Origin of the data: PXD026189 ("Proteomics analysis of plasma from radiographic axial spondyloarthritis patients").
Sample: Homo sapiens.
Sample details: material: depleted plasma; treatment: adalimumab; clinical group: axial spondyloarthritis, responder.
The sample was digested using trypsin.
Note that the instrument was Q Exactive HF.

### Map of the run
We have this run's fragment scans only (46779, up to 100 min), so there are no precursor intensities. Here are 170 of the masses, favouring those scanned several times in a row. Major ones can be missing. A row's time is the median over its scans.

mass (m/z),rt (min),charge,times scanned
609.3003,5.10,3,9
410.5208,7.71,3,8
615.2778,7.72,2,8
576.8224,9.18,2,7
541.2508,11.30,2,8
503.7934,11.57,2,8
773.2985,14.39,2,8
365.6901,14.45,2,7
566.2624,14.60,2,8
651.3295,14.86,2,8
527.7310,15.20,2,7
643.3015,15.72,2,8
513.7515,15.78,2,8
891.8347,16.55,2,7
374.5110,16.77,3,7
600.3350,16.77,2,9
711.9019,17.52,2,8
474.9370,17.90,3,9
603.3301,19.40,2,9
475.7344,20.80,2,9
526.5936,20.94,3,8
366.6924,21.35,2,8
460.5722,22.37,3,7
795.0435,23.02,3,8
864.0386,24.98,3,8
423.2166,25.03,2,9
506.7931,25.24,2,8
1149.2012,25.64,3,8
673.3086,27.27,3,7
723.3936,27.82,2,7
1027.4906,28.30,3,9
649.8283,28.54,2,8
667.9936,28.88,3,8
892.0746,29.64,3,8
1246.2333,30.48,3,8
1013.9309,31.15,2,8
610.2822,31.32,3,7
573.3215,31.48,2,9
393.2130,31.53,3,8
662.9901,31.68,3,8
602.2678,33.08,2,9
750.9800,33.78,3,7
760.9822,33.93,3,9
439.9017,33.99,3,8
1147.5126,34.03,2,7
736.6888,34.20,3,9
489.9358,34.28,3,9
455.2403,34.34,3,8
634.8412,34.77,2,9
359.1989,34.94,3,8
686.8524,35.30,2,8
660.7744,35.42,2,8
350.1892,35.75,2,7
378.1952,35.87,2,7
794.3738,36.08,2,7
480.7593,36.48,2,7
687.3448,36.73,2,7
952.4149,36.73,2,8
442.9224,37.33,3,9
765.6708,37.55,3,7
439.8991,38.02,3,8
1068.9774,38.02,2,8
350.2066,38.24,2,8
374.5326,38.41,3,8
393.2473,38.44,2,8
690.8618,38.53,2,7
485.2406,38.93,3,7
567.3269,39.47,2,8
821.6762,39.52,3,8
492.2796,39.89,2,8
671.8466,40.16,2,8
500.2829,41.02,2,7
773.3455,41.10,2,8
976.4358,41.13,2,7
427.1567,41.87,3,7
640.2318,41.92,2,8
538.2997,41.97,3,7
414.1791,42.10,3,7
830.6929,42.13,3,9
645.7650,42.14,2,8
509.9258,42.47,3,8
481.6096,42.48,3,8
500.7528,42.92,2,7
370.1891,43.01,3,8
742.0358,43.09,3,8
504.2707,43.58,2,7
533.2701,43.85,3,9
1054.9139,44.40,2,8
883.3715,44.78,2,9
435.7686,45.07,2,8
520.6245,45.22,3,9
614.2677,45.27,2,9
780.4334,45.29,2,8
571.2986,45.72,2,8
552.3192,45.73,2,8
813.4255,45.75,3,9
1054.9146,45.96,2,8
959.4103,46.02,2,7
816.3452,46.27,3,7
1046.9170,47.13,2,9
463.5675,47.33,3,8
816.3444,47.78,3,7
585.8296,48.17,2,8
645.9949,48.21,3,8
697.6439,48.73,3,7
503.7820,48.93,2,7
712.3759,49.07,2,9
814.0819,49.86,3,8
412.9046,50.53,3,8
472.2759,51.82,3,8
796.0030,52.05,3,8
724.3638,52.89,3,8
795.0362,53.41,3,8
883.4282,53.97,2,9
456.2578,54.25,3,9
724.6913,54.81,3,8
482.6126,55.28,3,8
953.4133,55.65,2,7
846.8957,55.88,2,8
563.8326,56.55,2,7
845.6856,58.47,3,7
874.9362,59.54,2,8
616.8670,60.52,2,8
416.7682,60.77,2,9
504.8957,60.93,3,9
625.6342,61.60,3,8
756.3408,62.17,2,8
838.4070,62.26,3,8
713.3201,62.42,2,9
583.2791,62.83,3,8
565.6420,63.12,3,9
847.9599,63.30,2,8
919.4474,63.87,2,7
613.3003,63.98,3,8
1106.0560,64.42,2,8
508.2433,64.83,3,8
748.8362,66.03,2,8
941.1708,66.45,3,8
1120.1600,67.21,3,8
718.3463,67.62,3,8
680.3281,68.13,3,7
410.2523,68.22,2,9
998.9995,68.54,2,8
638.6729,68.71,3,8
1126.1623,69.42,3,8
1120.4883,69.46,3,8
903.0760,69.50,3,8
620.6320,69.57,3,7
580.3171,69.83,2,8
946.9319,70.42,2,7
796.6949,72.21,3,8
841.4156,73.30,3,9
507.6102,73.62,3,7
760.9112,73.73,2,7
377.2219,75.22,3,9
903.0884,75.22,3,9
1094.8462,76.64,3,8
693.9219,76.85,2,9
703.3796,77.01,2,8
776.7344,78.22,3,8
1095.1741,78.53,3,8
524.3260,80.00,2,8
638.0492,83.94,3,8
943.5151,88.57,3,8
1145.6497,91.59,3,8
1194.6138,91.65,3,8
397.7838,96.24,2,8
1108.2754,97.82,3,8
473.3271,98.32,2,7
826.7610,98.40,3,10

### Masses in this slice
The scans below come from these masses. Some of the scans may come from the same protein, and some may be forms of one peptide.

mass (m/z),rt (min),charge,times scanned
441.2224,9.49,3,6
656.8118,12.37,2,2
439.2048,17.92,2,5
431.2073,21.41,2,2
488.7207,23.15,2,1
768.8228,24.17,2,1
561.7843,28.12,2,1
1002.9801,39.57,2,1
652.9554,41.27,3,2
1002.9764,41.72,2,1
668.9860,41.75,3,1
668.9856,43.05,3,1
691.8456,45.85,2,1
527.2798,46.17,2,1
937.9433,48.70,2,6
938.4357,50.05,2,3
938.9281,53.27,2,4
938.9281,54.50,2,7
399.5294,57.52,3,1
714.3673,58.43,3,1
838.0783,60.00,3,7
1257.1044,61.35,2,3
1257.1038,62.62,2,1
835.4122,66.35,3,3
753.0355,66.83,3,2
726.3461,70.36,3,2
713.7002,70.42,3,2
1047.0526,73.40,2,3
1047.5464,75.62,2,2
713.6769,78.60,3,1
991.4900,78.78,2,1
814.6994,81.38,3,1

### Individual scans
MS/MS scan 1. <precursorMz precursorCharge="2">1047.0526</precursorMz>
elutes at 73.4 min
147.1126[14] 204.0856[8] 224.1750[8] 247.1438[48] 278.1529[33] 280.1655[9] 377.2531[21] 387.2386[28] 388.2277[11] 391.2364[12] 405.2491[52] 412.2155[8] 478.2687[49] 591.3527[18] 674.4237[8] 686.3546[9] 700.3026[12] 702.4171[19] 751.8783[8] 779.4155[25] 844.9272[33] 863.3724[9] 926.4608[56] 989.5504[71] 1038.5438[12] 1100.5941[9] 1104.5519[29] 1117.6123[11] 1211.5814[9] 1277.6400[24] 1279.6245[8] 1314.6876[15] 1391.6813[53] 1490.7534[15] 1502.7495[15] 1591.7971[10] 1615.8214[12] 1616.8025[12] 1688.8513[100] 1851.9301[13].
Assigned peaks:
m/z 147.1126: y1
m/z 278.1529: y2
m/z 391.2364: y3
m/z 478.2687: y4
m/z 591.3527: y5
m/z 779.4155: y7
m/z 989.5504: y9
m/z 1117.6123: y10
m/z 1277.6400: y11
m/z 1391.6813: y12
m/z 1490.7534: y13
m/z 1591.7971: y14
m/z 1688.8513: y15
m/z 844.9272: y15^2
m/z 1851.9301: y16
m/z 926.4608: y16^2
m/z 405.2491: b3
m/z 702.4171: b6
m/z 1104.5519: b9
m/z 1314.6876: b11
m/z 686.3546: b12^2
m/z 1502.7495: b13
m/z 751.8783: b13^2
m/z 1615.8214: b14
m/z 224.1750: b2-H2O
m/z 387.2386: b3-H2O
m/z 377.2531: a3
m/z 674.4237: a6
m/z 1038.5438: p-NH3^2
m/z 412.2155: PTVN internal
m/z 700.3026: PTVNC(cam)Q internal
Putative peptide: KIYPTVNC(cam)QPLGMISLMK
Confidence: firm
From: Kininogen-1 (KNG1, P01042)

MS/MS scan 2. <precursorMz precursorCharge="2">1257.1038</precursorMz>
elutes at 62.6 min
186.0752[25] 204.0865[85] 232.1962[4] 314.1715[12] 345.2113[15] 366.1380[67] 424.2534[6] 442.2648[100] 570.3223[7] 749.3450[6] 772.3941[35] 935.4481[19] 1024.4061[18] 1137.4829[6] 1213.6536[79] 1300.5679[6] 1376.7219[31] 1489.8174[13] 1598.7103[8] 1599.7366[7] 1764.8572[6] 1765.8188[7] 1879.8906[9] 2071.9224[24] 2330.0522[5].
Assigned peaks:
m/z 345.2113: y3
m/z 442.2648: y4
m/z 570.3223: y5
m/z 1213.6536: y11
m/z 1376.7219: y12
m/z 1489.8174: y13
m/z 1764.8572: y15
m/z 1879.8906: y16
m/z 749.3450: b7
m/z 1024.4061: b9
m/z 1137.4829: b10
m/z 1300.5679: b11
m/z 2071.9224: b18
m/z 424.2534: y4-H2O
Putative peptide: IASFSQN(deam)C(cam)DIYPGKDFVQPPTK
Confidence: fair
Other possibilities: IASFSQ(deam)NC(cam)DIYPGKDFVQPPTK (speculative)
Positional isomers that this scan does not fully resolve.
From: Kininogen-1 (KNG1, P01042)

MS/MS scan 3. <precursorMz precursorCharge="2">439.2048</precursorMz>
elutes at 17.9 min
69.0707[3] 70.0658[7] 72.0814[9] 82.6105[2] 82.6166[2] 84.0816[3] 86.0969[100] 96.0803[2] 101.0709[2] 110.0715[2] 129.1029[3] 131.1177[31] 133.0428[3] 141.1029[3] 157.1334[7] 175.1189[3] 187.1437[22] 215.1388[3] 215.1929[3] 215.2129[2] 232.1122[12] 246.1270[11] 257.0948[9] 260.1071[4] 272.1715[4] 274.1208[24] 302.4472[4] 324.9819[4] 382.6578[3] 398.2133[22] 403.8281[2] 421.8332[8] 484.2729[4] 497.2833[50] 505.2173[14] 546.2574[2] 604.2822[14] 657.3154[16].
Assigned peaks:
m/z 175.1189: y1
m/z 505.2173: y4
m/z 604.2822: y5
m/z 382.6578: y6^2
m/z 274.1208: b2
m/z 246.1270: a2
m/z 232.1122: C(cam)V-CO internal
m/z 260.1071: C(cam)V internal
m/z 70.0658: immonium P
m/z 72.0814: immonium V
m/z 86.0969: immonium L/I
m/z 133.0428: immonium C(cam)
Putative peptide: IC(cam)VGC(cam)P(ox)R
Confidence: tentative
From: Kininogen-1 (KNG1, P01042), if the peptide is right

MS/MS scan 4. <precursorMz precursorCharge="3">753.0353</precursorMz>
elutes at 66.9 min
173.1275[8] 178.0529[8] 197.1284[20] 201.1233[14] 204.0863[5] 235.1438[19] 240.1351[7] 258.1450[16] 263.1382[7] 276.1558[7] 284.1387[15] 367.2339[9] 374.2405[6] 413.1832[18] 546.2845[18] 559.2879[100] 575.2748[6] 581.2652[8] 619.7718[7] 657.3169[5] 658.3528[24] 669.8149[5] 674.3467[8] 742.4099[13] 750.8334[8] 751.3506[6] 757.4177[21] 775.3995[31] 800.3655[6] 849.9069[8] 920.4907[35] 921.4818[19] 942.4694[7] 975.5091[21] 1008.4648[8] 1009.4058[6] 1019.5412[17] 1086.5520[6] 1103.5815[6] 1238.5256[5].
Assigned peaks:
m/z 276.1558: y2
m/z 559.2879: y4
m/z 658.3528: y5
m/z 757.4177: y6
m/z 920.4907: y7
m/z 1019.5412: y8
m/z 1008.4648: y17^2
m/z 742.4099: b7
m/z 1238.5256: b11
m/z 619.7718: b11^2
m/z 750.8334: b13^2
m/z 800.3655: b14^2
m/z 849.9069: b15^2
m/z 258.1450: y2-H2O
m/z 669.8149: y11-NH3^2
m/z 173.1275: SL-CO internal
m/z 197.1284: VP internal
m/z 201.1233: SL internal
m/z 235.1438: VY-CO internal
m/z 263.1382: VY internal
m/z 284.1387: PW internal
m/z 413.1832: PWE internal
Putative peptide: KLGQSLDC(cam)NAEVYVVPWEK with a sodium ion in place of a proton (+21.982 Da) (unlocalised)
Confidence: tentative
From: Kininogen-1 (KNG1, P01042), if the peptide is right

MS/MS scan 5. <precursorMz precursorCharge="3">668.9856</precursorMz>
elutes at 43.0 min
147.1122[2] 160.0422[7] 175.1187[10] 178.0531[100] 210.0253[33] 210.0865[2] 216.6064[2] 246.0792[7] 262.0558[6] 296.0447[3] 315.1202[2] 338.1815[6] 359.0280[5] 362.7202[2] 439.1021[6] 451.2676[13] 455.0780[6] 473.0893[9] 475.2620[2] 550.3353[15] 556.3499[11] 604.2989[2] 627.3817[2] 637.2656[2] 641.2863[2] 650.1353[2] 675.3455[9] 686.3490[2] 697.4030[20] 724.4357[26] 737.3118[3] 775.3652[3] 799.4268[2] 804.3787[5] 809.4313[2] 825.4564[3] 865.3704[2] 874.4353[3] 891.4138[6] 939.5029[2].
Assigned peaks:
m/z 175.1187: y1
m/z 338.1815: y2
m/z 451.2676: y3
m/z 550.3353: y4
m/z 697.4030: y5
m/z 825.4564: y6
m/z 939.5029: y7
m/z 737.3118: b6
m/z 865.3704: b7
Putative peptide: KYNSQ(deam)N(deam)QSNNQFVLYR
Confidence: speculative
Other possibilities: KYN(deam)SQN(deam)QSNNQFVLYR (speculative); KYN(deam)SQ(deam)NQSNNQFVLYR (speculative)
Positional isomers that this scan does not fully resolve.
From: Kininogen-1 (KNG1, P01042)

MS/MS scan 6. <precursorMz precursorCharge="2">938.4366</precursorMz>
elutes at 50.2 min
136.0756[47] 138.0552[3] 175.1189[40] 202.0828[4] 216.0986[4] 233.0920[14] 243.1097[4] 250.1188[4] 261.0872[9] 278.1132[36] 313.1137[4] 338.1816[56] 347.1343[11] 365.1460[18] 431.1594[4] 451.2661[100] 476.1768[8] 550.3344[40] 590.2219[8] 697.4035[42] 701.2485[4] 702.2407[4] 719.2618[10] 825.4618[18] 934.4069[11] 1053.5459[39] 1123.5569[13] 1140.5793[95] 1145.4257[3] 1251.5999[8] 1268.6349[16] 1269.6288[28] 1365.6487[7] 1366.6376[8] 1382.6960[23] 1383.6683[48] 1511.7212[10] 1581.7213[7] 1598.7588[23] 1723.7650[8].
Assigned peaks:
m/z 175.1189: y1
m/z 338.1816: y2
m/z 451.2661: y3
m/z 550.3344: y4
m/z 697.4035: y5
m/z 825.4618: y6
m/z 1053.5459: y8
m/z 1140.5793: y9
m/z 1269.6288: y10
m/z 1383.6683: y11
m/z 1511.7212: y12
m/z 1598.7588: y13
m/z 278.1132: b2
m/z 365.1460: b3
m/z 1123.5569: y9-NH3
m/z 1365.6487: y11-H2O
m/z 1366.6376: y11-NH3
m/z 1581.7213: y13-NH3
m/z 261.0872: b2-NH3
m/z 347.1343: b3-H2O
m/z 476.1768: b4-NH3
m/z 590.2219: b5-NH3
m/z 719.2618: b6-NH3
m/z 250.1188: a2
m/z 202.0828: NS internal
m/z 216.0986: SQ internal
m/z 243.1097: QN internal
m/z 136.0756: immonium Y
Putative peptide: YNSQNQ(deam)SNNQFVLYR
Confidence: fair
Other possibilities: YNSQN(deam)QSNNQFVLYR (speculative); YNSQ(deam)NQSNNQFVLYR (speculative)
Positional isomers that this scan does not fully resolve.
From: Kininogen-1 (KNG1, P01042)

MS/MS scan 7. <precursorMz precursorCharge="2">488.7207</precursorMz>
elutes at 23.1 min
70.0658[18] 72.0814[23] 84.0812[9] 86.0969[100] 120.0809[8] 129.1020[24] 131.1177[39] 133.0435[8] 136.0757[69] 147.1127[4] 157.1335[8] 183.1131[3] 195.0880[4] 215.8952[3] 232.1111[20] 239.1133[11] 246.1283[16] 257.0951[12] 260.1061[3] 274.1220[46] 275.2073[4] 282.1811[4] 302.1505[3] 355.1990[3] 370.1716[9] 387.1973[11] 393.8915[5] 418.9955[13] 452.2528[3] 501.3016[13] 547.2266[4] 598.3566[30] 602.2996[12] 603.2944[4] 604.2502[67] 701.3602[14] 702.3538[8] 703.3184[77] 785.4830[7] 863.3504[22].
Assigned peaks:
m/z 387.1973: y3
m/z 547.2266: y4
m/z 604.2502: y5
m/z 703.3184: y6
m/z 863.3504: y7
m/z 274.1220: b2
m/z 370.1716: y3-NH3
m/z 246.1283: a2
m/z 232.1111: C(cam)V-CO internal
m/z 260.1061: C(cam)V internal
m/z 70.0658: immonium P
m/z 72.0814: immonium V
m/z 86.0969: immonium L/I
m/z 133.0435: immonium C(cam)
Putative peptide: IC(cam)VGC(cam)PRD
Confidence: firm
From: Kininogen-1 (KNG1, P01042)

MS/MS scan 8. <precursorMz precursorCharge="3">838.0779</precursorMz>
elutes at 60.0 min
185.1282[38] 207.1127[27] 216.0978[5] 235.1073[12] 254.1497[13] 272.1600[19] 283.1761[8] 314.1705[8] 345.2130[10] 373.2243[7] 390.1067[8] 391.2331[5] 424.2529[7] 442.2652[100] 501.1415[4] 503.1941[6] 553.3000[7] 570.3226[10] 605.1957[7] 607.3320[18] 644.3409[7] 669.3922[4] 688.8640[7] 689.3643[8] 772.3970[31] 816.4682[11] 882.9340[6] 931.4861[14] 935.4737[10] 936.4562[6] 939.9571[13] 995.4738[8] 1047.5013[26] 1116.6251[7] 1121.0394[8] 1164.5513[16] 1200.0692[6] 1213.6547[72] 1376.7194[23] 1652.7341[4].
Assigned peaks:
m/z 345.2130: y3
m/z 442.2652: y4
m/z 570.3226: y5
m/z 669.3922: y6
m/z 816.4682: y7
m/z 931.4861: y8
m/z 1213.6547: y11
m/z 607.3320: y11^2
m/z 1376.7194: y12
m/z 688.8640: y12^2
m/z 882.9340: y15^2
m/z 939.9571: y16^2
m/z 1047.5013: y18^2
m/z 1121.0394: y19^2
m/z 1164.5513: y20^2
m/z 1200.0692: y21^2
m/z 185.1282: b2
m/z 272.1600: b3
m/z 424.2529: y4-H2O
m/z 553.3000: y5-NH3
m/z 995.4738: y17-NH3^2
m/z 254.1497: b3-H2O
m/z 207.1127: SF-CO internal
m/z 216.0978: SQ internal
m/z 235.1073: SF internal
m/z 283.1761: PGK internal
m/z 390.1067: NC(cam)D internal
m/z 503.1941: NC(cam)DI internal
m/z 644.3409: PGKDFV internal
m/z 689.3643: y12^2 13C
Putative peptide: IASFSQNC(cam)DIYPGKDFVQPPTK
Confidence: firm
From: Kininogen-1 (KNG1, P01042)

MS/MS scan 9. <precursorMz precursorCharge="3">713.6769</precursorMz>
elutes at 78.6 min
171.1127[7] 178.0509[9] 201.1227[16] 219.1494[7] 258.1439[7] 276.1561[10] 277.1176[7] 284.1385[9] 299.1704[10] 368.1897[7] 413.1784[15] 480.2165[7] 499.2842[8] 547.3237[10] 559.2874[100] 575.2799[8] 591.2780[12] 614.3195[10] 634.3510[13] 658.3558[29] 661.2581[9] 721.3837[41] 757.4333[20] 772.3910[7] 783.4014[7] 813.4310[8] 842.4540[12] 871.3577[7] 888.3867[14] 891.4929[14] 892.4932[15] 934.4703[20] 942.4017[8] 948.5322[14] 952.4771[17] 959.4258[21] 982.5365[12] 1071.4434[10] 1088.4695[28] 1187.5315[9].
Assigned peaks: none
Putative peptide: none found

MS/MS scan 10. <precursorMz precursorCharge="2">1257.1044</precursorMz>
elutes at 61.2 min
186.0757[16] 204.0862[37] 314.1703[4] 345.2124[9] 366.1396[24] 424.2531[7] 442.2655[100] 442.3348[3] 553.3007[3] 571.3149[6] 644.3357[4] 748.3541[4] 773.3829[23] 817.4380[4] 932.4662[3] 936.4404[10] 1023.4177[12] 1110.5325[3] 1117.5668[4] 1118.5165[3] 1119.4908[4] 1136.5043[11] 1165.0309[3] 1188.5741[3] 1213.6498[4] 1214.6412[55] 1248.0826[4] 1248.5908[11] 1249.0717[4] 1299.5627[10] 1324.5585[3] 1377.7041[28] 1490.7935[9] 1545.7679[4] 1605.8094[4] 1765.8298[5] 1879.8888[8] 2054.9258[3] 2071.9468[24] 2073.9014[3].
Relative to scan 8, the neutral mass is about 0.98 Da heavier. The peaks in common include scan 8's y3 and y4. Shifted by that mass: scan 8's y5 to 571.3149, y7 to 817.4380, y8 to 932.4662, y11 to 1214.6412, y12 to 1377.7041.
Assigned peaks:
m/z 345.2124: y3
m/z 442.2655: y4
m/z 571.3149: y5
m/z 817.4380: y7
m/z 932.4662: y8
m/z 1117.5668: y10
m/z 1214.6412: y11
m/z 1377.7041: y12
m/z 1490.7935: y13
m/z 1605.8094: y14
m/z 1765.8298: y15
m/z 1879.8888: y16
m/z 1165.0309: y20^2
m/z 748.3541: b7
m/z 1023.4177: b9
m/z 1136.5043: b10
m/z 1299.5627: b11
m/z 2071.9468: b18
m/z 424.2531: y4-H2O
m/z 553.3007: y5-H2O
m/z 1119.4908: b10-NH3
m/z 2054.9258: b18-NH3
m/z 1248.0826: p-H2O^2
m/z 1248.5908: p-NH3^2
m/z 644.3357: PGKDFV internal
Putative peptide: IASFSQNC(cam)DIYPGKDFVQ(deam)PPTK
Confidence: firm
From: Kininogen-1 (KNG1, P01042)

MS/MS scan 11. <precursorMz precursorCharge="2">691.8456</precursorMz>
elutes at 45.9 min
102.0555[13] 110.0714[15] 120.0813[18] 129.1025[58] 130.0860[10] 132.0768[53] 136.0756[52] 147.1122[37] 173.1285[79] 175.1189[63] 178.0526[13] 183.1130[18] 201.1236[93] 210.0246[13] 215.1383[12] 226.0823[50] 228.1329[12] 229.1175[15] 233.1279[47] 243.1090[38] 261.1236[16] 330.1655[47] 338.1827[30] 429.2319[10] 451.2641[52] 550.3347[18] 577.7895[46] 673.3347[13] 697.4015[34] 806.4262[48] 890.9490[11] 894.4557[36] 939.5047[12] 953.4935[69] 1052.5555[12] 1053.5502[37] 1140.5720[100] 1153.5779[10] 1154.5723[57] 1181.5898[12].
Assigned peaks:
m/z 175.1189: y1
m/z 338.1827: y2
m/z 451.2641: y3
m/z 550.3347: y4
m/z 697.4015: y5
m/z 939.5047: y7
m/z 1053.5502: y8
m/z 1140.5720: y9
m/z 243.1090: b2
m/z 226.0823: b2-NH3
m/z 120.0813: immonium F
m/z 136.0756: immonium Y
Putative peptide: NQSNNQFVLYR
Confidence: firm
From: Kininogen-1 (KNG1, P01042)

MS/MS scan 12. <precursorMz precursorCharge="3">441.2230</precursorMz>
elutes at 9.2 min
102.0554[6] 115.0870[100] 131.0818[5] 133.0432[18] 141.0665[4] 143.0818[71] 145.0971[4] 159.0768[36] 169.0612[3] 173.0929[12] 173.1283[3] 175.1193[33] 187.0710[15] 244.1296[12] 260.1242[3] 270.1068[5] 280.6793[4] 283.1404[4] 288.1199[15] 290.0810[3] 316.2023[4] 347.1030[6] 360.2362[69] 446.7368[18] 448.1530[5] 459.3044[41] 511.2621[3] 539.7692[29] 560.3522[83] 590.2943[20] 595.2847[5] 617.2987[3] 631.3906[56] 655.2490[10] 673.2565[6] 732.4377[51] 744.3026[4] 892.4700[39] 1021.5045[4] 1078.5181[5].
Assigned peaks:
m/z 175.1193: y1
m/z 360.2362: y3
m/z 459.3044: y4
m/z 560.3522: y5
m/z 280.6793: y5^2
m/z 631.3906: y6
m/z 316.2023: y6^2
m/z 732.4377: y7
m/z 892.4700: y8
m/z 446.7368: y8^2
m/z 1021.5045: y9
m/z 511.2621: y9^2
m/z 539.7692: y10^2
m/z 590.2943: y11^2
m/z 143.0818: b2
m/z 244.1296: b3
m/z 617.2987: y12-NH3^2
m/z 283.1404: b4-H2O
m/z 673.2565: b7-H2O
m/z 744.3026: b8-H2O
m/z 115.0870: a2
m/z 131.0818: TG-CO internal
m/z 141.0665: TG-H2O internal
m/z 145.0971: AT-CO internal
m/z 159.0768: TG internal
m/z 169.0612: GE-H2O internal
m/z 173.0929: AT internal
m/z 187.0710: GE internal
m/z 270.1068: TGE-H2O internal
m/z 288.1199: TGE internal
m/z 290.0810: EC(cam) internal
m/z 347.1030: GEC(cam) internal
m/z 448.1530: TGEC(cam) internal
m/z 102.0554: immonium E
m/z 133.0432: immonium C(cam)
Putative peptide: AATGEC(cam)TATVGKR
Confidence: firm
From: Kininogen-1 (KNG1, P01042)

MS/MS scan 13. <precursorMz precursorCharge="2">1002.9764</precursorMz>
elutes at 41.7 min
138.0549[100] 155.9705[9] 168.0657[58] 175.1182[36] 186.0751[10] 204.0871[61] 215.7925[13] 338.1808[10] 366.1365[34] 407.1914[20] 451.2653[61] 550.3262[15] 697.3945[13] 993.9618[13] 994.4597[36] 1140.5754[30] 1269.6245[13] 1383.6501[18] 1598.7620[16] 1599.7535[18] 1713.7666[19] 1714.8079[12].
Relative to scan 11, the neutral mass is about 622.26 Da heavier. Shared peaks include that scan's y1, y2, y3, y4, y5 and y9.
Assigned peaks:
m/z 175.1182: y1
m/z 338.1808: y2
m/z 451.2653: y3
m/z 550.3262: y4
m/z 697.3945: y5
m/z 1140.5754: y9
m/z 1269.6245: y10
m/z 1383.6501: y11
m/z 1598.7620: y13
m/z 1713.7666: y14
m/z 407.1914: b3
m/z 993.9618: p-H2O^2
m/z 994.4597: p-NH3^2
m/z 1599.7535: y13 13C
Putative peptide: KYN(deam)SQNQ(deam)SNNQFVLYR
Confidence: good
From: Kininogen-1 (KNG1, P01042)

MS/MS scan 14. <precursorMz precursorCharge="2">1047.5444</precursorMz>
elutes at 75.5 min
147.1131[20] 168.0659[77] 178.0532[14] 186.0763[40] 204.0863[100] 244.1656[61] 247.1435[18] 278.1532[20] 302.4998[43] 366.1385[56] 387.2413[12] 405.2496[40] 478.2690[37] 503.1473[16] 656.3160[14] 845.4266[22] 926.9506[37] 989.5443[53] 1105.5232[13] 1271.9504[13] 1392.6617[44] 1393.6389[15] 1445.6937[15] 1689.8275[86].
Against scan 1, this peptide measures about 0.98 Da heavier. Recurring here: that scan's b3, y1, y2, y4 and y9. Shifted by that mass, divided by the ion's charge: scan 1's b9 to 1105.5232, y12 to 1392.6617, y15 to 1689.8275, y15^2 to 845.4266, y16^2 to 926.9506.
Assigned peaks:
m/z 147.1131: y1
m/z 278.1532: y2
m/z 478.2690: y4
m/z 989.5443: y9
m/z 1392.6617: y12
m/z 1689.8275: y15
m/z 845.4266: y15^2
m/z 926.9506: y16^2
m/z 405.2496: b3
m/z 1105.5232: b9
m/z 387.2413: b3-H2O
Putative peptide: KIYPTVNC(cam)Q(deam)PLGMISLMK
Confidence: fair
Other possibilities: KIYPTVN(deam)C(cam)QPLGMISLMK (speculative)
Positional isomers that this scan does not fully resolve.
From: Kininogen-1 (KNG1, P01042)

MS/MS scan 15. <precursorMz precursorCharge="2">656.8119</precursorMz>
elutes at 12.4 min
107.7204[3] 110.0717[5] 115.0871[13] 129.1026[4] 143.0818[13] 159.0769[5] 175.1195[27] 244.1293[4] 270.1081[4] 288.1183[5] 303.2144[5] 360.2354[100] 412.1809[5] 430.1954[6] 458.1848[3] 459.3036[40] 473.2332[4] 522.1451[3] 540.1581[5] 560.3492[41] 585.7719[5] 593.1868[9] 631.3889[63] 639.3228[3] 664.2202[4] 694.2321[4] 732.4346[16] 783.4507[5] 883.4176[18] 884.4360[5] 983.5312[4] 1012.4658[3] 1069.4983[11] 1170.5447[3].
Against scan 12, this peptide measures about 9.04 Da lighter. Shared peaks include that scan's b2, b3, y1, y3, y4, y5, y6 and y7. Shifted by that mass, divided by the ion's charge: that scan's y8 to 883.4176, y9 to 1012.4658, y11^2 to 585.7719.
Assigned peaks:
m/z 175.1195: y1
m/z 303.2144: y2
m/z 360.2354: y3
m/z 459.3036: y4
m/z 560.3492: y5
m/z 631.3889: y6
m/z 732.4346: y7
m/z 883.4176: y8
m/z 1012.4658: y9
m/z 1069.4983: y10
m/z 1170.5447: y11
m/z 585.7719: y11^2
m/z 143.0818: b2
m/z 244.1293: b3
m/z 430.1954: b5
m/z 412.1809: b5-H2O
m/z 664.2202: b7-H2O
m/z 115.0871: a2
m/z 159.0769: TG internal
m/z 270.1081: TGE-H2O internal
m/z 288.1183: TGE internal
Putative peptide: AATGEC(triox)TATVGKR
Confidence: good
From: Kininogen-1 (KNG1, P01042)

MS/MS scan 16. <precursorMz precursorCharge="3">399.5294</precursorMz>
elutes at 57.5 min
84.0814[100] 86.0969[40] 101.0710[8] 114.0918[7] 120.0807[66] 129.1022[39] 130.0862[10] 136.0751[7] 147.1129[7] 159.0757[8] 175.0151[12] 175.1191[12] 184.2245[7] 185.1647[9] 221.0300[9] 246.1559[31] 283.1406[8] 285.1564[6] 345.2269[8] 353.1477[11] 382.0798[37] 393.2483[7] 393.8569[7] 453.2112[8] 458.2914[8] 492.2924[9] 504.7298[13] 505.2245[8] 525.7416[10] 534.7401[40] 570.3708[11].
Assigned peaks:
m/z 175.1191: y1
m/z 246.1559: y2
m/z 345.2269: y3
m/z 492.2924: y4
m/z 453.2112: y7^2
m/z 534.7401: y8^2
m/z 353.1477: b5^2
m/z 525.7416: y8-H2O^2
m/z 393.8569: p-NH3^3
m/z 84.0814: immonium K-NH3
m/z 86.0969: immonium L/I
m/z 120.0807: immonium F
m/z 136.0751: immonium Y
Putative peptide: KYFIDFVAR with a calcium ion in place of two protons (+37.947 Da); the site is not settled
Confidence: good
From: Kininogen-1 (KNG1, P01042)

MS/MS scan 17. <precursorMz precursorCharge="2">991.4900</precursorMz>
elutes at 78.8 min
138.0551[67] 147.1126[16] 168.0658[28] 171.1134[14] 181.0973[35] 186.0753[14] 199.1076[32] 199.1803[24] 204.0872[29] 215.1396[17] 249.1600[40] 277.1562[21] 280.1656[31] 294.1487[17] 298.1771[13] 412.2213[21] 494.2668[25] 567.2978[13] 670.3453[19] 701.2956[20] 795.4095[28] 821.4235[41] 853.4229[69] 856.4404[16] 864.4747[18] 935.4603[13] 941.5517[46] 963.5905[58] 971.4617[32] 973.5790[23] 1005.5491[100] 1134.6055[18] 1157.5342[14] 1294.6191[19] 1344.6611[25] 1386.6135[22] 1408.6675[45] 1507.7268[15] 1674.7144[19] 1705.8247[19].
Assigned peaks:
m/z 147.1126: y1
m/z 294.1487: y2
m/z 494.2668: y4
m/z 795.4095: y7
m/z 1005.5491: y9
m/z 1134.6055: y10
m/z 1294.6191: y11
m/z 1408.6675: y12
m/z 1507.7268: y13
m/z 1705.8247: y15
m/z 853.4229: y15^2
m/z 277.1562: b2
m/z 941.5517: y9-CH4SO
m/z 1344.6611: y12-CH4SO
m/z 821.4235: y15-CH4SO^2
m/z 670.3453: b6-H2O
m/z 249.1600: a2
m/z 280.1656: PTV-H2O internal
m/z 298.1771: PTV internal
m/z 412.2213: PTVN internal
m/z 701.2956: PTVNC(cam)Q(deam) internal
Putative peptide: IYPTVNC(cam)Q(deam)PLGMISLM(ox)K
Confidence: firm
From: Kininogen-1 (KNG1, P01042)

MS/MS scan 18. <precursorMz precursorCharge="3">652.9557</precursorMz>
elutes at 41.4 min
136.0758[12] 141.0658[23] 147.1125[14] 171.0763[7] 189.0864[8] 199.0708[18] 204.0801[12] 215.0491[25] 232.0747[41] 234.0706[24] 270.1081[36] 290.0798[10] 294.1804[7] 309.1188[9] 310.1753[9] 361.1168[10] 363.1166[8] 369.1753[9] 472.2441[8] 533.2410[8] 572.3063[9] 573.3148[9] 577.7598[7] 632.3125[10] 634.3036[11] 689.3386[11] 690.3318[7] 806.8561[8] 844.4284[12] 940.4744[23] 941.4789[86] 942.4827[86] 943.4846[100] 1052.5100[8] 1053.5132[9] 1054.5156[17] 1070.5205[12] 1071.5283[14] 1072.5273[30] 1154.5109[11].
Assigned peaks:
m/z 147.1125: y1
m/z 294.1804: y2
m/z 1154.5109: y9
m/z 577.7598: y9^2
m/z 634.3036: y10^2
m/z 806.8561: y13^2
m/z 199.0708: b2-H2O
m/z 189.0864: a2
Putative peptide: ESQSEEIDC(cam)NDKDLFK
Confidence: good
From: Kininogen-1 (KNG1, P01042)

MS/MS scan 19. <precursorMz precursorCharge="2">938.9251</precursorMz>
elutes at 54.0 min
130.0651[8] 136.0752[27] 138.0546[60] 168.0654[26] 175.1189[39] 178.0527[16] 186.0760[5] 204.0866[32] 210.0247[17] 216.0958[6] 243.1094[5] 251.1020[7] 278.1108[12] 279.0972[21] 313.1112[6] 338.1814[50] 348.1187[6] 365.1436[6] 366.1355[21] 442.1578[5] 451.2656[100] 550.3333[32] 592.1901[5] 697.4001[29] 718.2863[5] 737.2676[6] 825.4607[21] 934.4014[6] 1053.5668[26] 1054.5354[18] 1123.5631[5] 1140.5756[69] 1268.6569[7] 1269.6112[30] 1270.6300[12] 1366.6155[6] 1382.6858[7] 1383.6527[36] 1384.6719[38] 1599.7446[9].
Against scan 13, the neutral mass is about 128.10 Da lighter. Recurring here: that scan's y1, y2, y3, y4, y5, y9, y10 and y11. Shifted by that mass: that scan's b3 to 279.0972 (b2 here).
Assigned peaks:
m/z 175.1189: y1
m/z 338.1814: y2
m/z 451.2656: y3
m/z 550.3333: y4
m/z 697.4001: y5
m/z 825.4607: y6
m/z 1140.5756: y9
m/z 1269.6112: y10
m/z 1383.6527: y11
m/z 279.0972: b2
m/z 737.2676: b6
m/z 1123.5631: y9-NH3
m/z 348.1187: b3-H2O
m/z 251.1020: a2
m/z 216.0958: SQ internal
m/z 243.1094: QN internal
m/z 136.0752: immonium Y
Putative peptide: YN(deam)SQNQ(deam)SNNQFVLYR
Confidence: fair
Other possibilities: YNSQ(deam)NQ(deam)SNNQFVLYR (speculative)
Positional isomers that this scan does not fully resolve.
From: Kininogen-1 (KNG1, P01042)

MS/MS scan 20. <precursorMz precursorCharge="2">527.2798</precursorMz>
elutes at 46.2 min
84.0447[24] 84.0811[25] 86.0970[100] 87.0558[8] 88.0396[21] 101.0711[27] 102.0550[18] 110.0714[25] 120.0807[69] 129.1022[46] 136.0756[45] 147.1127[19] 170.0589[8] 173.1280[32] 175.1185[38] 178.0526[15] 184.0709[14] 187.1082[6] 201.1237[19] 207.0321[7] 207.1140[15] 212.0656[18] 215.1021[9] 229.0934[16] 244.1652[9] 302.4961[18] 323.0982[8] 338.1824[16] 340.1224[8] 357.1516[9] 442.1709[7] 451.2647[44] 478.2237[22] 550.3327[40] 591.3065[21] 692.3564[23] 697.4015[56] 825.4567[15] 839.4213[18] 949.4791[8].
Against scan 11, this peptide measures about 329.13 Da lighter. The peaks in common include scan 11's y1, y2, y3, y4 and y5.
Assigned peaks:
m/z 175.1185: y1
m/z 338.1824: y2
m/z 451.2647: y3
m/z 550.3327: y4
m/z 697.4015: y5
m/z 825.4567: y6
m/z 229.0934: b2
m/z 357.1516: b3
m/z 212.0656: b2-NH3
m/z 340.1224: b3-NH3
m/z 87.0558: a1
m/z 84.0447: immonium Q-NH3
m/z 86.0970: immonium L/I
m/z 101.0711: immonium Q
m/z 120.0807: immonium F
m/z 136.0756: immonium Y
Putative peptide: NNQFVLYR
Confidence: firm
From: Kininogen-1 (KNG1, P01042)

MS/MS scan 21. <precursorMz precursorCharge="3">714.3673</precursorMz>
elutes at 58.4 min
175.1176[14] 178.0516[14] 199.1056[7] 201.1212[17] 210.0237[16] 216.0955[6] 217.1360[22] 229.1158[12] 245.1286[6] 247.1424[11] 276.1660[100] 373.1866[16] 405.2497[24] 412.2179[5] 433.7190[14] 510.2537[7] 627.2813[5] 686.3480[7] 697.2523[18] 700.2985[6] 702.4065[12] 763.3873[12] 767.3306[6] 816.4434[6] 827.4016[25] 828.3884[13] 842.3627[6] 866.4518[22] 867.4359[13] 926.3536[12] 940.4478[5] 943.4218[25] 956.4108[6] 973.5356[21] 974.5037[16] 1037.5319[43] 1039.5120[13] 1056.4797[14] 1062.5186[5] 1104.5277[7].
Assigned peaks:
m/z 510.2537: y4
m/z 827.4016: y7
m/z 1037.5319: y9
m/z 405.2497: b3
m/z 702.4065: b6
m/z 816.4434: b7
m/z 1104.5277: b9
m/z 686.3480: b12^2
m/z 973.5356: y9-CH4SO
Putative peptide: KIYPTVNC(cam)QPLGM(ox)ISLM(diox)K
Confidence: tentative
From: Kininogen-1 (KNG1, P01042), if the peptide is right

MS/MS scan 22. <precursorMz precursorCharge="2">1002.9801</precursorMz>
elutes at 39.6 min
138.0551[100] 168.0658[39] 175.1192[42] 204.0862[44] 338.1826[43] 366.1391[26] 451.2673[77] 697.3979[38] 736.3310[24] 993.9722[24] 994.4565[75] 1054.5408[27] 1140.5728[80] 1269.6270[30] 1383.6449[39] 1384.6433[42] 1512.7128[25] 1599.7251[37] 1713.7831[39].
Assigned peaks:
m/z 175.1192: y1
m/z 338.1826: y2
m/z 451.2673: y3
m/z 697.3979: y5
m/z 1140.5728: y9
m/z 1269.6270: y10
m/z 1384.6433: y11
m/z 1512.7128: y12
m/z 1599.7251: y13
m/z 1713.7831: y14
m/z 736.3310: b6
m/z 993.9722: p-H2O^2
m/z 994.4565: p-NH3^2
Putative peptide: KYNSQN(deam)Q(deam)SNNQFVLYR
Confidence: tentative
Other possibilities: KYNSQN(deam)QSNNQ(deam)FVLYR (speculative); KYNSQ(deam)NQ(deam)SNNQFVLYR (speculative); KYNSQN(deam)QSNN(deam)QFVLYR (speculative)
Positional isomers that this scan does not fully resolve.
From: Kininogen-1 (KNG1, P01042)

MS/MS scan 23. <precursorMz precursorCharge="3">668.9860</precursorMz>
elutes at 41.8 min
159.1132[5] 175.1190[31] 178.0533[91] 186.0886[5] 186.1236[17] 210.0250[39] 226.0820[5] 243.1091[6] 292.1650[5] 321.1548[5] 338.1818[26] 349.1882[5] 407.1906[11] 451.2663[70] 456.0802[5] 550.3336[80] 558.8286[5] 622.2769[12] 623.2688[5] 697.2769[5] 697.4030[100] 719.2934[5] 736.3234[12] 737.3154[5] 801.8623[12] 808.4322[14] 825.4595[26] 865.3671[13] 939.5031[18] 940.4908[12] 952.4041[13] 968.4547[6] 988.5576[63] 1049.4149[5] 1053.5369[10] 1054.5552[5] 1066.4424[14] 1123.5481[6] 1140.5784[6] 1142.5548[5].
Same neutral mass as scan 13, in a different charge state and at about the same time. The peaks in common include scan 13's b3, y1, y2, y3, y4, y5 and y9.
Assigned peaks:
m/z 175.1190: y1
m/z 338.1818: y2
m/z 451.2663: y3
m/z 550.3336: y4
m/z 697.4030: y5
m/z 825.4595: y6
m/z 939.5031: y7
m/z 1053.5369: y8
m/z 1140.5784: y9
m/z 292.1650: b2
m/z 407.1906: b3
m/z 622.2769: b5
m/z 736.3234: b6
m/z 865.3671: b7
m/z 952.4041: b8
m/z 1066.4424: b9
m/z 321.1548: y2-NH3
m/z 808.4322: y6-NH3
m/z 1123.5481: y9-NH3
m/z 719.2934: b6-NH3
m/z 1049.4149: b9-NH3
m/z 243.1091: QN internal
Putative peptide: KYN(deam)SQNQ(deam)SNNQFVLYR
Confidence: tentative
Other possibilities: KYN(deam)SQ(deam)NQSNNQFVLYR (speculative); KYN(deam)SQN(deam)QSNNQFVLYR (speculative); KYNSQ(deam)NQ(deam)SNNQFVLYR (speculative)
Positional isomers that this scan does not fully resolve.
From: Kininogen-1 (KNG1, P01042)

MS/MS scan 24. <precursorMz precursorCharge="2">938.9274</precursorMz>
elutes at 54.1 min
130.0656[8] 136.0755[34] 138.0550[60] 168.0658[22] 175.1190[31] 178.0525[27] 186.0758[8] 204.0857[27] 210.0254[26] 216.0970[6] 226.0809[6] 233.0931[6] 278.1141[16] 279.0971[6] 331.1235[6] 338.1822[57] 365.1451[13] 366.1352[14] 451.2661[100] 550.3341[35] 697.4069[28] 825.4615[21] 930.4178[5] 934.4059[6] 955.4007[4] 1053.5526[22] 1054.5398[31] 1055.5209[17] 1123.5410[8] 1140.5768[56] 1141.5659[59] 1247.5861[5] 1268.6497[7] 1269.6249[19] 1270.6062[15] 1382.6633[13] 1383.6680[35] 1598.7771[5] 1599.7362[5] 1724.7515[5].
Against scan 13, the neutral mass is about 128.10 Da lighter. The peaks in common include that scan's y1, y2, y3, y4, y5, y9, y10 and y11.
Assigned peaks:
m/z 175.1190: y1
m/z 338.1822: y2
m/z 451.2661: y3
m/z 550.3341: y4
m/z 697.4069: y5
m/z 825.4615: y6
m/z 1053.5526: y8
m/z 1140.5768: y9
m/z 1269.6249: y10
m/z 1383.6680: y11
m/z 1599.7362: y13
m/z 278.1141: b2
m/z 365.1451: b3
m/z 1123.5410: y9-NH3
m/z 930.4178: p-NH3^2
m/z 331.1235: NSQ(deam) internal
m/z 136.0755: immonium Y
Putative peptide: YNSQ(deam)NQ(deam)SNNQFVLYR
Confidence: tentative
Other possibilities: YNSQ(deam)NQSNN(deam)QFVLYR (speculative); YNSQ(deam)N(deam)QSNNQFVLYR (speculative); YNSQ(deam)NQSN(deam)NQFVLYR (speculative)
Positional isomers that this scan does not fully resolve.
From: Kininogen-1 (KNG1, P01042)

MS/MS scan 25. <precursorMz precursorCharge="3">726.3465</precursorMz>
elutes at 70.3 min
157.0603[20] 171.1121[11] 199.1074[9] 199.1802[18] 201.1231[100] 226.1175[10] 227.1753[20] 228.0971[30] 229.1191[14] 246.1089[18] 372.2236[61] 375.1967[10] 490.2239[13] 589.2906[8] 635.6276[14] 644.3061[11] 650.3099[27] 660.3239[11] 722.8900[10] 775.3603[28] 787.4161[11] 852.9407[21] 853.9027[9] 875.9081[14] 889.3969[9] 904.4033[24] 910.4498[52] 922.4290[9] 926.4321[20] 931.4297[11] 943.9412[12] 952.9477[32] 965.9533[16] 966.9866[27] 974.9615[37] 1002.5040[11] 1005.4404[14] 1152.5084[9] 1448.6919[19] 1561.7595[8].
Assigned peaks:
m/z 775.3603: y13^2
m/z 875.9081: y15^2
m/z 926.4321: y16^2
m/z 974.9615: y17^2
m/z 650.3099: y17^3
m/z 229.1191: b2
m/z 965.9533: y17-H2O^2
m/z 201.1231: a2
Putative peptide: DIPTNSPELEETLTHTITK + a calcium ion in place of two protons (+37.947 Da) (site open)
Confidence: tentative
From: Kininogen-1 (KNG1, P01042), if the peptide is right

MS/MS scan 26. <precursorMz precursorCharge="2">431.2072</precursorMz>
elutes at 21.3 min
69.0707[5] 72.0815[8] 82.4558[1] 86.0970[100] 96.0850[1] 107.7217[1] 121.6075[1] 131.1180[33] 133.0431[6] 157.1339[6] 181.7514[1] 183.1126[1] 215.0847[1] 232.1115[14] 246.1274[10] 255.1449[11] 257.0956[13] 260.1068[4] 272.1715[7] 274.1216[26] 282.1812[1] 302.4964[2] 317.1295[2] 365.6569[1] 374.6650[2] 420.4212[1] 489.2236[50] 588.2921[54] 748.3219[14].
Against scan 7, the neutral mass is about 115.03 Da lighter. The peaks in common include scan 7's b2. Moved by the same mass: that scan's y3 to 272.1715 (y2 here), y5 to 489.2236 (y4 here), y6 to 588.2921 (y5 here), y7 to 748.3219 (y6 here).
Assigned peaks:
m/z 272.1715: y2
m/z 489.2236: y4
m/z 588.2921: y5
m/z 748.3219: y6
m/z 374.6650: y6^2
m/z 274.1216: b2
m/z 255.1449: y2-NH3
m/z 246.1274: a2
m/z 232.1115: C(cam)V-CO internal
m/z 260.1068: C(cam)V internal
m/z 317.1295: C(cam)VG internal
m/z 72.0815: immonium V
m/z 86.0970: immonium L/I
m/z 133.0431: immonium C(cam)
Putative peptide: IC(cam)VGC(cam)PR
Confidence: firm
From: Kininogen-1 (KNG1, P01042)

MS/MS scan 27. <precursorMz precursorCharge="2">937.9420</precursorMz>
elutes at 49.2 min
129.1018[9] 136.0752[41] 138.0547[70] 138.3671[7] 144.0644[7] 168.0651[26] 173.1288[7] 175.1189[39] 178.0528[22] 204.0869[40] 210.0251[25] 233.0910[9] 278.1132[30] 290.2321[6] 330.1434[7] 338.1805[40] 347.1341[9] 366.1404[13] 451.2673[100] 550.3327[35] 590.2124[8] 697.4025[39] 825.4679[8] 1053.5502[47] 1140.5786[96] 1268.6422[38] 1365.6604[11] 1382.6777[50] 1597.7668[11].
Relative to scan 11, the neutral mass is about 492.19 Da heavier. The peaks in common include scan 11's y1, y2, y3, y4, y5, y8 and y9.
Assigned peaks:
m/z 175.1189: y1
m/z 338.1805: y2
m/z 451.2673: y3
m/z 550.3327: y4
m/z 697.4025: y5
m/z 825.4679: y6
m/z 1053.5502: y8
m/z 1140.5786: y9
m/z 1268.6422: y10
m/z 1382.6777: y11
m/z 1597.7668: y13
m/z 278.1132: b2
m/z 1365.6604: y11-NH3
m/z 347.1341: b3-H2O
m/z 590.2124: b5-NH3
m/z 330.1434: NSQ internal
m/z 136.0752: immonium Y
Putative peptide: YNSQNQSNNQFVLYR
Confidence: firm
From: Kininogen-1 (KNG1, P01042)

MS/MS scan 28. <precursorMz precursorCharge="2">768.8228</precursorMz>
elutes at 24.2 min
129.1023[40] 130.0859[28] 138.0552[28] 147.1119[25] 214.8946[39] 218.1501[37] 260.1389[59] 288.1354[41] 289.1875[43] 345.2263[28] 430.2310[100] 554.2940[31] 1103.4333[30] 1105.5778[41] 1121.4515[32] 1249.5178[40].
Assigned peaks:
m/z 147.1119: y1
m/z 218.1501: y2
m/z 289.1875: y3
m/z 554.2940: y5
m/z 1121.4515: y9
m/z 1249.5178: y10
m/z 288.1354: b2
m/z 129.1023: y1-H2O
m/z 130.0859: y1-NH3
m/z 1103.4333: y9-H2O
m/z 260.1389: a2
Putative peptide: TWQDC(cam)EYKDAAK and a sodium ion in place of a proton (+21.982 Da), position not fixed by the fragments
Confidence: good
From: Kininogen-1 (KNG1, P01042)

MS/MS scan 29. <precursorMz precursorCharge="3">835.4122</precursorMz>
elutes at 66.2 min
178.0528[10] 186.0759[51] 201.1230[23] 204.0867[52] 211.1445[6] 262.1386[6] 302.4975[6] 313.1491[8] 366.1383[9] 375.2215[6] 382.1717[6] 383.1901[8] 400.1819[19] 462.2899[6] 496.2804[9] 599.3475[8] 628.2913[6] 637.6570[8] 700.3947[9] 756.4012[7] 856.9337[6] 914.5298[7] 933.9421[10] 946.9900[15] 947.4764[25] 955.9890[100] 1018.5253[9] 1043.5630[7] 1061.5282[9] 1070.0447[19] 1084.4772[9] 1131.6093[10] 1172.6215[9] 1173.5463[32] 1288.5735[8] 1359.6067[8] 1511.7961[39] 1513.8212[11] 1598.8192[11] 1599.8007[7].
Assigned peaks:
m/z 462.2899: y4
m/z 599.3475: y5
m/z 700.3947: y6
m/z 914.5298: y8
m/z 1043.5630: y9
m/z 1172.6215: y10
m/z 1511.7961: y13
m/z 756.4012: y13^2
m/z 1598.8192: y14
m/z 856.9337: y15^2
m/z 955.9890: y17^2
m/z 637.6570: y17^3
m/z 628.2913: b6
m/z 946.9900: y17-H2O^2
m/z 947.4764: y17-NH3^2
m/z 201.1230: a2
m/z 186.0759: HexNAc-H2O
m/z 204.0867: HexNAc
m/z 366.1383: HexHexNAc
m/z 1070.0447: Y0^2
m/z 211.1445: IP internal
m/z 313.1491: PTN internal
m/z 400.1819: PTNS internal
Putative peptide: DIPTNSPELEETLTHTITK and O-linked sugar of composition HexNAc1Hex1 (+365.132 Da), position not fixed by the fragments
Confidence: good
From: Kininogen-1 (KNG1, P01042)

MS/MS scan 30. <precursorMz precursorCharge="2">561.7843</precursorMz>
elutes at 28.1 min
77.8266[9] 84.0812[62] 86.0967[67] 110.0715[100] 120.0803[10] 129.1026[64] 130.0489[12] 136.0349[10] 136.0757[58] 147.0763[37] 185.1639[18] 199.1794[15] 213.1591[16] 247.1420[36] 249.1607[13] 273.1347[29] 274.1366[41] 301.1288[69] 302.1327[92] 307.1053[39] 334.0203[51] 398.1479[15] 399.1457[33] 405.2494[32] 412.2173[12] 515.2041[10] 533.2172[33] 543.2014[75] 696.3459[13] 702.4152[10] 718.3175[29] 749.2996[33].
Compared with scan 1, this peptide measures about 970.54 Da lighter. The peaks in common include that scan's b3 and b6. Moved by the same mass: scan 1's y10 to 147.0763 (y1 here), y11 to 307.1053 (y2 here), y15 to 718.3175 (y6 here).
Assigned peaks:
m/z 147.0763: y1
m/z 307.1053: y2
m/z 718.3175: y6
m/z 405.2494: b3
m/z 702.4152: b6
m/z 130.0489: y1-NH3
m/z 412.2173: PTVN internal
m/z 84.0812: immonium K-NH3
m/z 86.0967: immonium L/I
m/z 136.0757: immonium Y
Putative peptide: KIYPTVNC(cam)Q
Confidence: firm
From: Kininogen-1 (KNG1, P01042)

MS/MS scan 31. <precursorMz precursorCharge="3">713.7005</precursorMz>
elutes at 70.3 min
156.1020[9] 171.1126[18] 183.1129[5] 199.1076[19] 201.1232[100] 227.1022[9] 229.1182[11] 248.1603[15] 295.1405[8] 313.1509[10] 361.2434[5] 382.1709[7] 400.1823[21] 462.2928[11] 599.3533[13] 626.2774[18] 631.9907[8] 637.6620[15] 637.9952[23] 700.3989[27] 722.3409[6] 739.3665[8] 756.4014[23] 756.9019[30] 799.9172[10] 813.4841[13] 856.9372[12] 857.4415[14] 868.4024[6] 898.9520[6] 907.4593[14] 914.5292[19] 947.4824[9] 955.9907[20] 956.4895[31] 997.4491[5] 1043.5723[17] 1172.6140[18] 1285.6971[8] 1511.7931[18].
Assigned peaks:
m/z 248.1603: y2
m/z 361.2434: y3
m/z 462.2928: y4
m/z 599.3533: y5
m/z 700.3989: y6
m/z 813.4841: y7
m/z 914.5292: y8
m/z 1043.5723: y9
m/z 1172.6140: y10
m/z 1285.6971: y11
m/z 1511.7931: y13
m/z 756.4014: y13^2
m/z 799.9172: y14^2
m/z 856.9372: y15^2
m/z 907.4593: y16^2
m/z 955.9907: y17^2
m/z 637.6620: y17^3
m/z 229.1182: b2
m/z 898.9520: y16-NH3^2
m/z 947.4824: y17-NH3^2
m/z 201.1232: a2
m/z 171.1126: PT-CO internal
m/z 199.1076: PT internal
m/z 227.1022: PE internal
m/z 295.1405: PTN-H2O internal
m/z 313.1509: PTN internal
m/z 400.1823: PTNS internal
m/z 626.2774: PTNSPE internal
m/z 637.9952: y17^3 13C
m/z 756.9019: y13^2 13C
m/z 857.4415: y15^2 13C
m/z 956.4895: y17^2 13C
Putative peptide: DIPTNSPELEETLTHTITK
Confidence: firm
From: Kininogen-1 (KNG1, P01042)

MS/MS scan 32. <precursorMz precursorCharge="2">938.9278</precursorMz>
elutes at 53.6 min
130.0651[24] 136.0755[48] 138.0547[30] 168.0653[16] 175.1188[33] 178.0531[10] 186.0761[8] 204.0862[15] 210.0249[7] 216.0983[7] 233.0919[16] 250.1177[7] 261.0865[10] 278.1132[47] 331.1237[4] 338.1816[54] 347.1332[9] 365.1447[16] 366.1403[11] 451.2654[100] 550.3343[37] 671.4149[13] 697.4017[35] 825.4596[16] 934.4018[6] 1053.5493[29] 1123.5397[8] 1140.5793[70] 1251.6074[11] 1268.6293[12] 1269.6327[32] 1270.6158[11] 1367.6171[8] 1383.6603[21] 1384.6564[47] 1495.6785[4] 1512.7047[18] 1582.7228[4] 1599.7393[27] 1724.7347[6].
Against scan 27, this peptide measures about 1.97 Da heavier. Shared peaks include that scan's y1, y2, y3, y4, y5, y6, y8 and y9. Moved by the same mass: scan 27's y11 to 1384.6564, y13 to 1599.7393.
Assigned peaks:
m/z 175.1188: y1
m/z 338.1816: y2
m/z 451.2654: y3
m/z 550.3343: y4
m/z 697.4017: y5
m/z 825.4596: y6
m/z 1053.5493: y8
m/z 1140.5793: y9
m/z 1384.6564: y11
m/z 1512.7047: y12
m/z 1599.7393: y13
m/z 278.1132: b2
m/z 365.1447: b3
m/z 1251.6074: y10-H2O
m/z 1367.6171: y11-NH3
m/z 1495.6785: y12-NH3
m/z 1582.7228: y13-NH3
m/z 261.0865: b2-NH3
m/z 347.1332: b3-H2O
m/z 250.1177: a2
m/z 216.0983: SQ internal
m/z 331.1237: SQN(deam) internal
m/z 136.0755: immonium Y
Putative peptide: YNSQN(deam)Q(deam)SNNQFVLYR
Confidence: tentative
Other possibilities: YNSQ(deam)N(deam)QSNNQFVLYR (speculative); YNSQ(deam)NQ(deam)SNNQFVLYR (speculative)
Positional isomers that this scan does not fully resolve.
From: Kininogen-1 (KNG1, P01042)

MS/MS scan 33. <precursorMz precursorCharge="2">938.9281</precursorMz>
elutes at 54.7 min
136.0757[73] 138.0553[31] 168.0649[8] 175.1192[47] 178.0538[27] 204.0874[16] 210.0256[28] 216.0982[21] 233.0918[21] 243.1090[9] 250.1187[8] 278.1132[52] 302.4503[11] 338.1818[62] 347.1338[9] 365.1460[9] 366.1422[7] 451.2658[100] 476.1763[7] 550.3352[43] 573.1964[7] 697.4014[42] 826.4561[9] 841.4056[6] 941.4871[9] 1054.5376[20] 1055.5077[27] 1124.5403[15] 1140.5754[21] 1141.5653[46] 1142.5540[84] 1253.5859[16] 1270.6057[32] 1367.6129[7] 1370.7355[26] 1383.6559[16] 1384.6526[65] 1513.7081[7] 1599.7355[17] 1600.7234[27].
Assigned peaks:
m/z 175.1192: y1
m/z 338.1818: y2
m/z 451.2658: y3
m/z 550.3352: y4
m/z 697.4014: y5
m/z 826.4561: y6
m/z 1055.5077: y8
m/z 1142.5540: y9
m/z 1270.6057: y10
m/z 1384.6526: y11
m/z 1599.7355: y13
m/z 278.1132: b2
m/z 365.1460: b3
m/z 1124.5403: y9-H2O
m/z 1253.5859: y10-NH3
m/z 1367.6129: y11-NH3
m/z 347.1338: b3-H2O
m/z 476.1763: b4-NH3
m/z 250.1187: a2
m/z 216.0982: SQ internal
m/z 243.1090: QN internal
m/z 136.0757: immonium Y
Putative peptide: YNSQNQSNN(deam)Q(deam)FVLYR
Confidence: tentative
Other possibilities: YNSQNQ(deam)SNNQ(deam)FVLYR (tentative); YNSQNQSN(deam)NQ(deam)FVLYR (speculative)
Positional isomers that this scan does not fully resolve.
From: Kininogen-1 (KNG1, P01042)

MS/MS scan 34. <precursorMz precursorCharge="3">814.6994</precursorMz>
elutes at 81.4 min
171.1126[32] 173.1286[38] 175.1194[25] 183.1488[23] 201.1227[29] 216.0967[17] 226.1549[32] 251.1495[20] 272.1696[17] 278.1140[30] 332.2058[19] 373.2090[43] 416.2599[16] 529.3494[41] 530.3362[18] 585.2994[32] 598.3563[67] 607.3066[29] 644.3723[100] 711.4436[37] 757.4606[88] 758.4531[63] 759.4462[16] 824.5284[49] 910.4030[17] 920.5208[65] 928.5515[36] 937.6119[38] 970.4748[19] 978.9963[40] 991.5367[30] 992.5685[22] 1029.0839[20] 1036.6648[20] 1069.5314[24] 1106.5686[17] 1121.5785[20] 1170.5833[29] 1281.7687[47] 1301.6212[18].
Assigned peaks:
m/z 175.1194: y1
m/z 416.2599: y3
m/z 529.3494: y4
m/z 644.3723: y5
m/z 757.4606: y6
m/z 920.5208: y7
m/z 201.1227: b2
m/z 173.1286: a2
Putative peptide: SLWN(deam)GDTGEC(cam)TDNAYIDIQLR
Confidence: tentative
Other possibilities: SLWNGDTGEC(cam)TDN(deam)AYIDIQLR (speculative)
Positional isomers that this scan does not fully resolve.
From: Kininogen-1 (KNG1, P01042)

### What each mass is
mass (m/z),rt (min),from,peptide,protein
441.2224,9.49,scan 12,AATGEC(cam)TATVGKR,KNG1
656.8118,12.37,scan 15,AATGEC(triox)TATVGKR,KNG1
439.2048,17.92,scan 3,IC(cam)VGC(cam)P(ox)R (only a guess),"KNG1, if the peptide is right"
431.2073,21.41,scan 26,IC(cam)VGC(cam)PR,KNG1
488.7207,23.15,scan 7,IC(cam)VGC(cam)PRD,KNG1
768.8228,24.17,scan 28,"TWQDC(cam)EYKDAAK, carrying a sodium ion in place of a proton (+21.982 Da) at an undetermined site",KNG1
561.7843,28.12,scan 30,KIYPTVNC(cam)Q,KNG1
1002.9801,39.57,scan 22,KYNSQN(deam)Q(deam)SNNQFVLYR (site uncertain),KNG1
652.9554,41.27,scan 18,ESQSEEIDC(cam)NDKDLFK,KNG1
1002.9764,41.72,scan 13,KYN(deam)SQNQ(deam)SNNQFVLYR,KNG1
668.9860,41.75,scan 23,KYN(deam)SQNQ(deam)SNNQFVLYR (site uncertain),KNG1
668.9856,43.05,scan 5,KYNSQ(deam)N(deam)QSNNQFVLYR (site uncertain),KNG1
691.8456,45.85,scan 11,NQSNNQFVLYR,KNG1
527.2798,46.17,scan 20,NNQFVLYR,KNG1
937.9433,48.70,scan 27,YNSQNQSNNQFVLYR,KNG1
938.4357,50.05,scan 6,YNSQNQ(deam)SNNQFVLYR (site uncertain),KNG1
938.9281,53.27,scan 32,YNSQN(deam)Q(deam)SNNQFVLYR (site uncertain),KNG1
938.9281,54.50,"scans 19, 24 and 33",YN(deam)SQNQ(deam)SNNQFVLYR (site uncertain),KNG1
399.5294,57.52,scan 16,"KYFIDFVAR, carrying a calcium ion in place of two protons (+37.947 Da) at an undetermined site",KNG1
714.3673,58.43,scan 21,KIYPTVNC(cam)QPLGM(ox)ISLM(diox)K (only a guess),"KNG1, if the peptide is right"
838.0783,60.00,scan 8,IASFSQNC(cam)DIYPGKDFVQPPTK,KNG1
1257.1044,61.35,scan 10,IASFSQNC(cam)DIYPGKDFVQ(deam)PPTK,KNG1
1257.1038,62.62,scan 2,IASFSQN(deam)C(cam)DIYPGKDFVQPPTK (site uncertain),KNG1
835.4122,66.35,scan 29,"DIPTNSPELEETLTHTITK and O-linked sugar of composition HexNAc1Hex1 (+365.132 Da), position not fixed by the fragments",KNG1
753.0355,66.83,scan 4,"KLGQSLDC(cam)NAEVYVVPWEK and a sodium ion in place of a proton (+21.982 Da), position not fixed by the fragments (only a guess)","KNG1, if the peptide is right"
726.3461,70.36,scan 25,"DIPTNSPELEETLTHTITK and a calcium ion in place of two protons (+37.947 Da), position not fixed by the fragments (only a guess)","KNG1, if the peptide is right"
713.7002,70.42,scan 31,DIPTNSPELEETLTHTITK,KNG1
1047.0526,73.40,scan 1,KIYPTVNC(cam)QPLGMISLMK,KNG1
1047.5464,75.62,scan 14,KIYPTVNC(cam)Q(deam)PLGMISLMK (site uncertain),KNG1
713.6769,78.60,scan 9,no label,-
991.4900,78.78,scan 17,IYPTVNC(cam)Q(deam)PLGMISLM(ox)K,KNG1
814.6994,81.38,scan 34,SLWN(deam)GDTGEC(cam)TDNAYIDIQLR (site uncertain),KNG1

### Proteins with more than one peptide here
- Scans 1, 2, 5, 6, 7, 8, 10, 11, 12, 13, 14, 15, 16, 17, 18, 19, 20, 22, 23, 24, 26, 27, 28, 29, 30, 31, 32, 33 and 34: 16 peptides of Kininogen-1 (KNG1, P01042). These scans cover residues 20-35, 43-58, 90-114, 220-288, 316-324 and 363-380 of its 644 residues. Scans 3, 4, 21 and 25 may belong here too.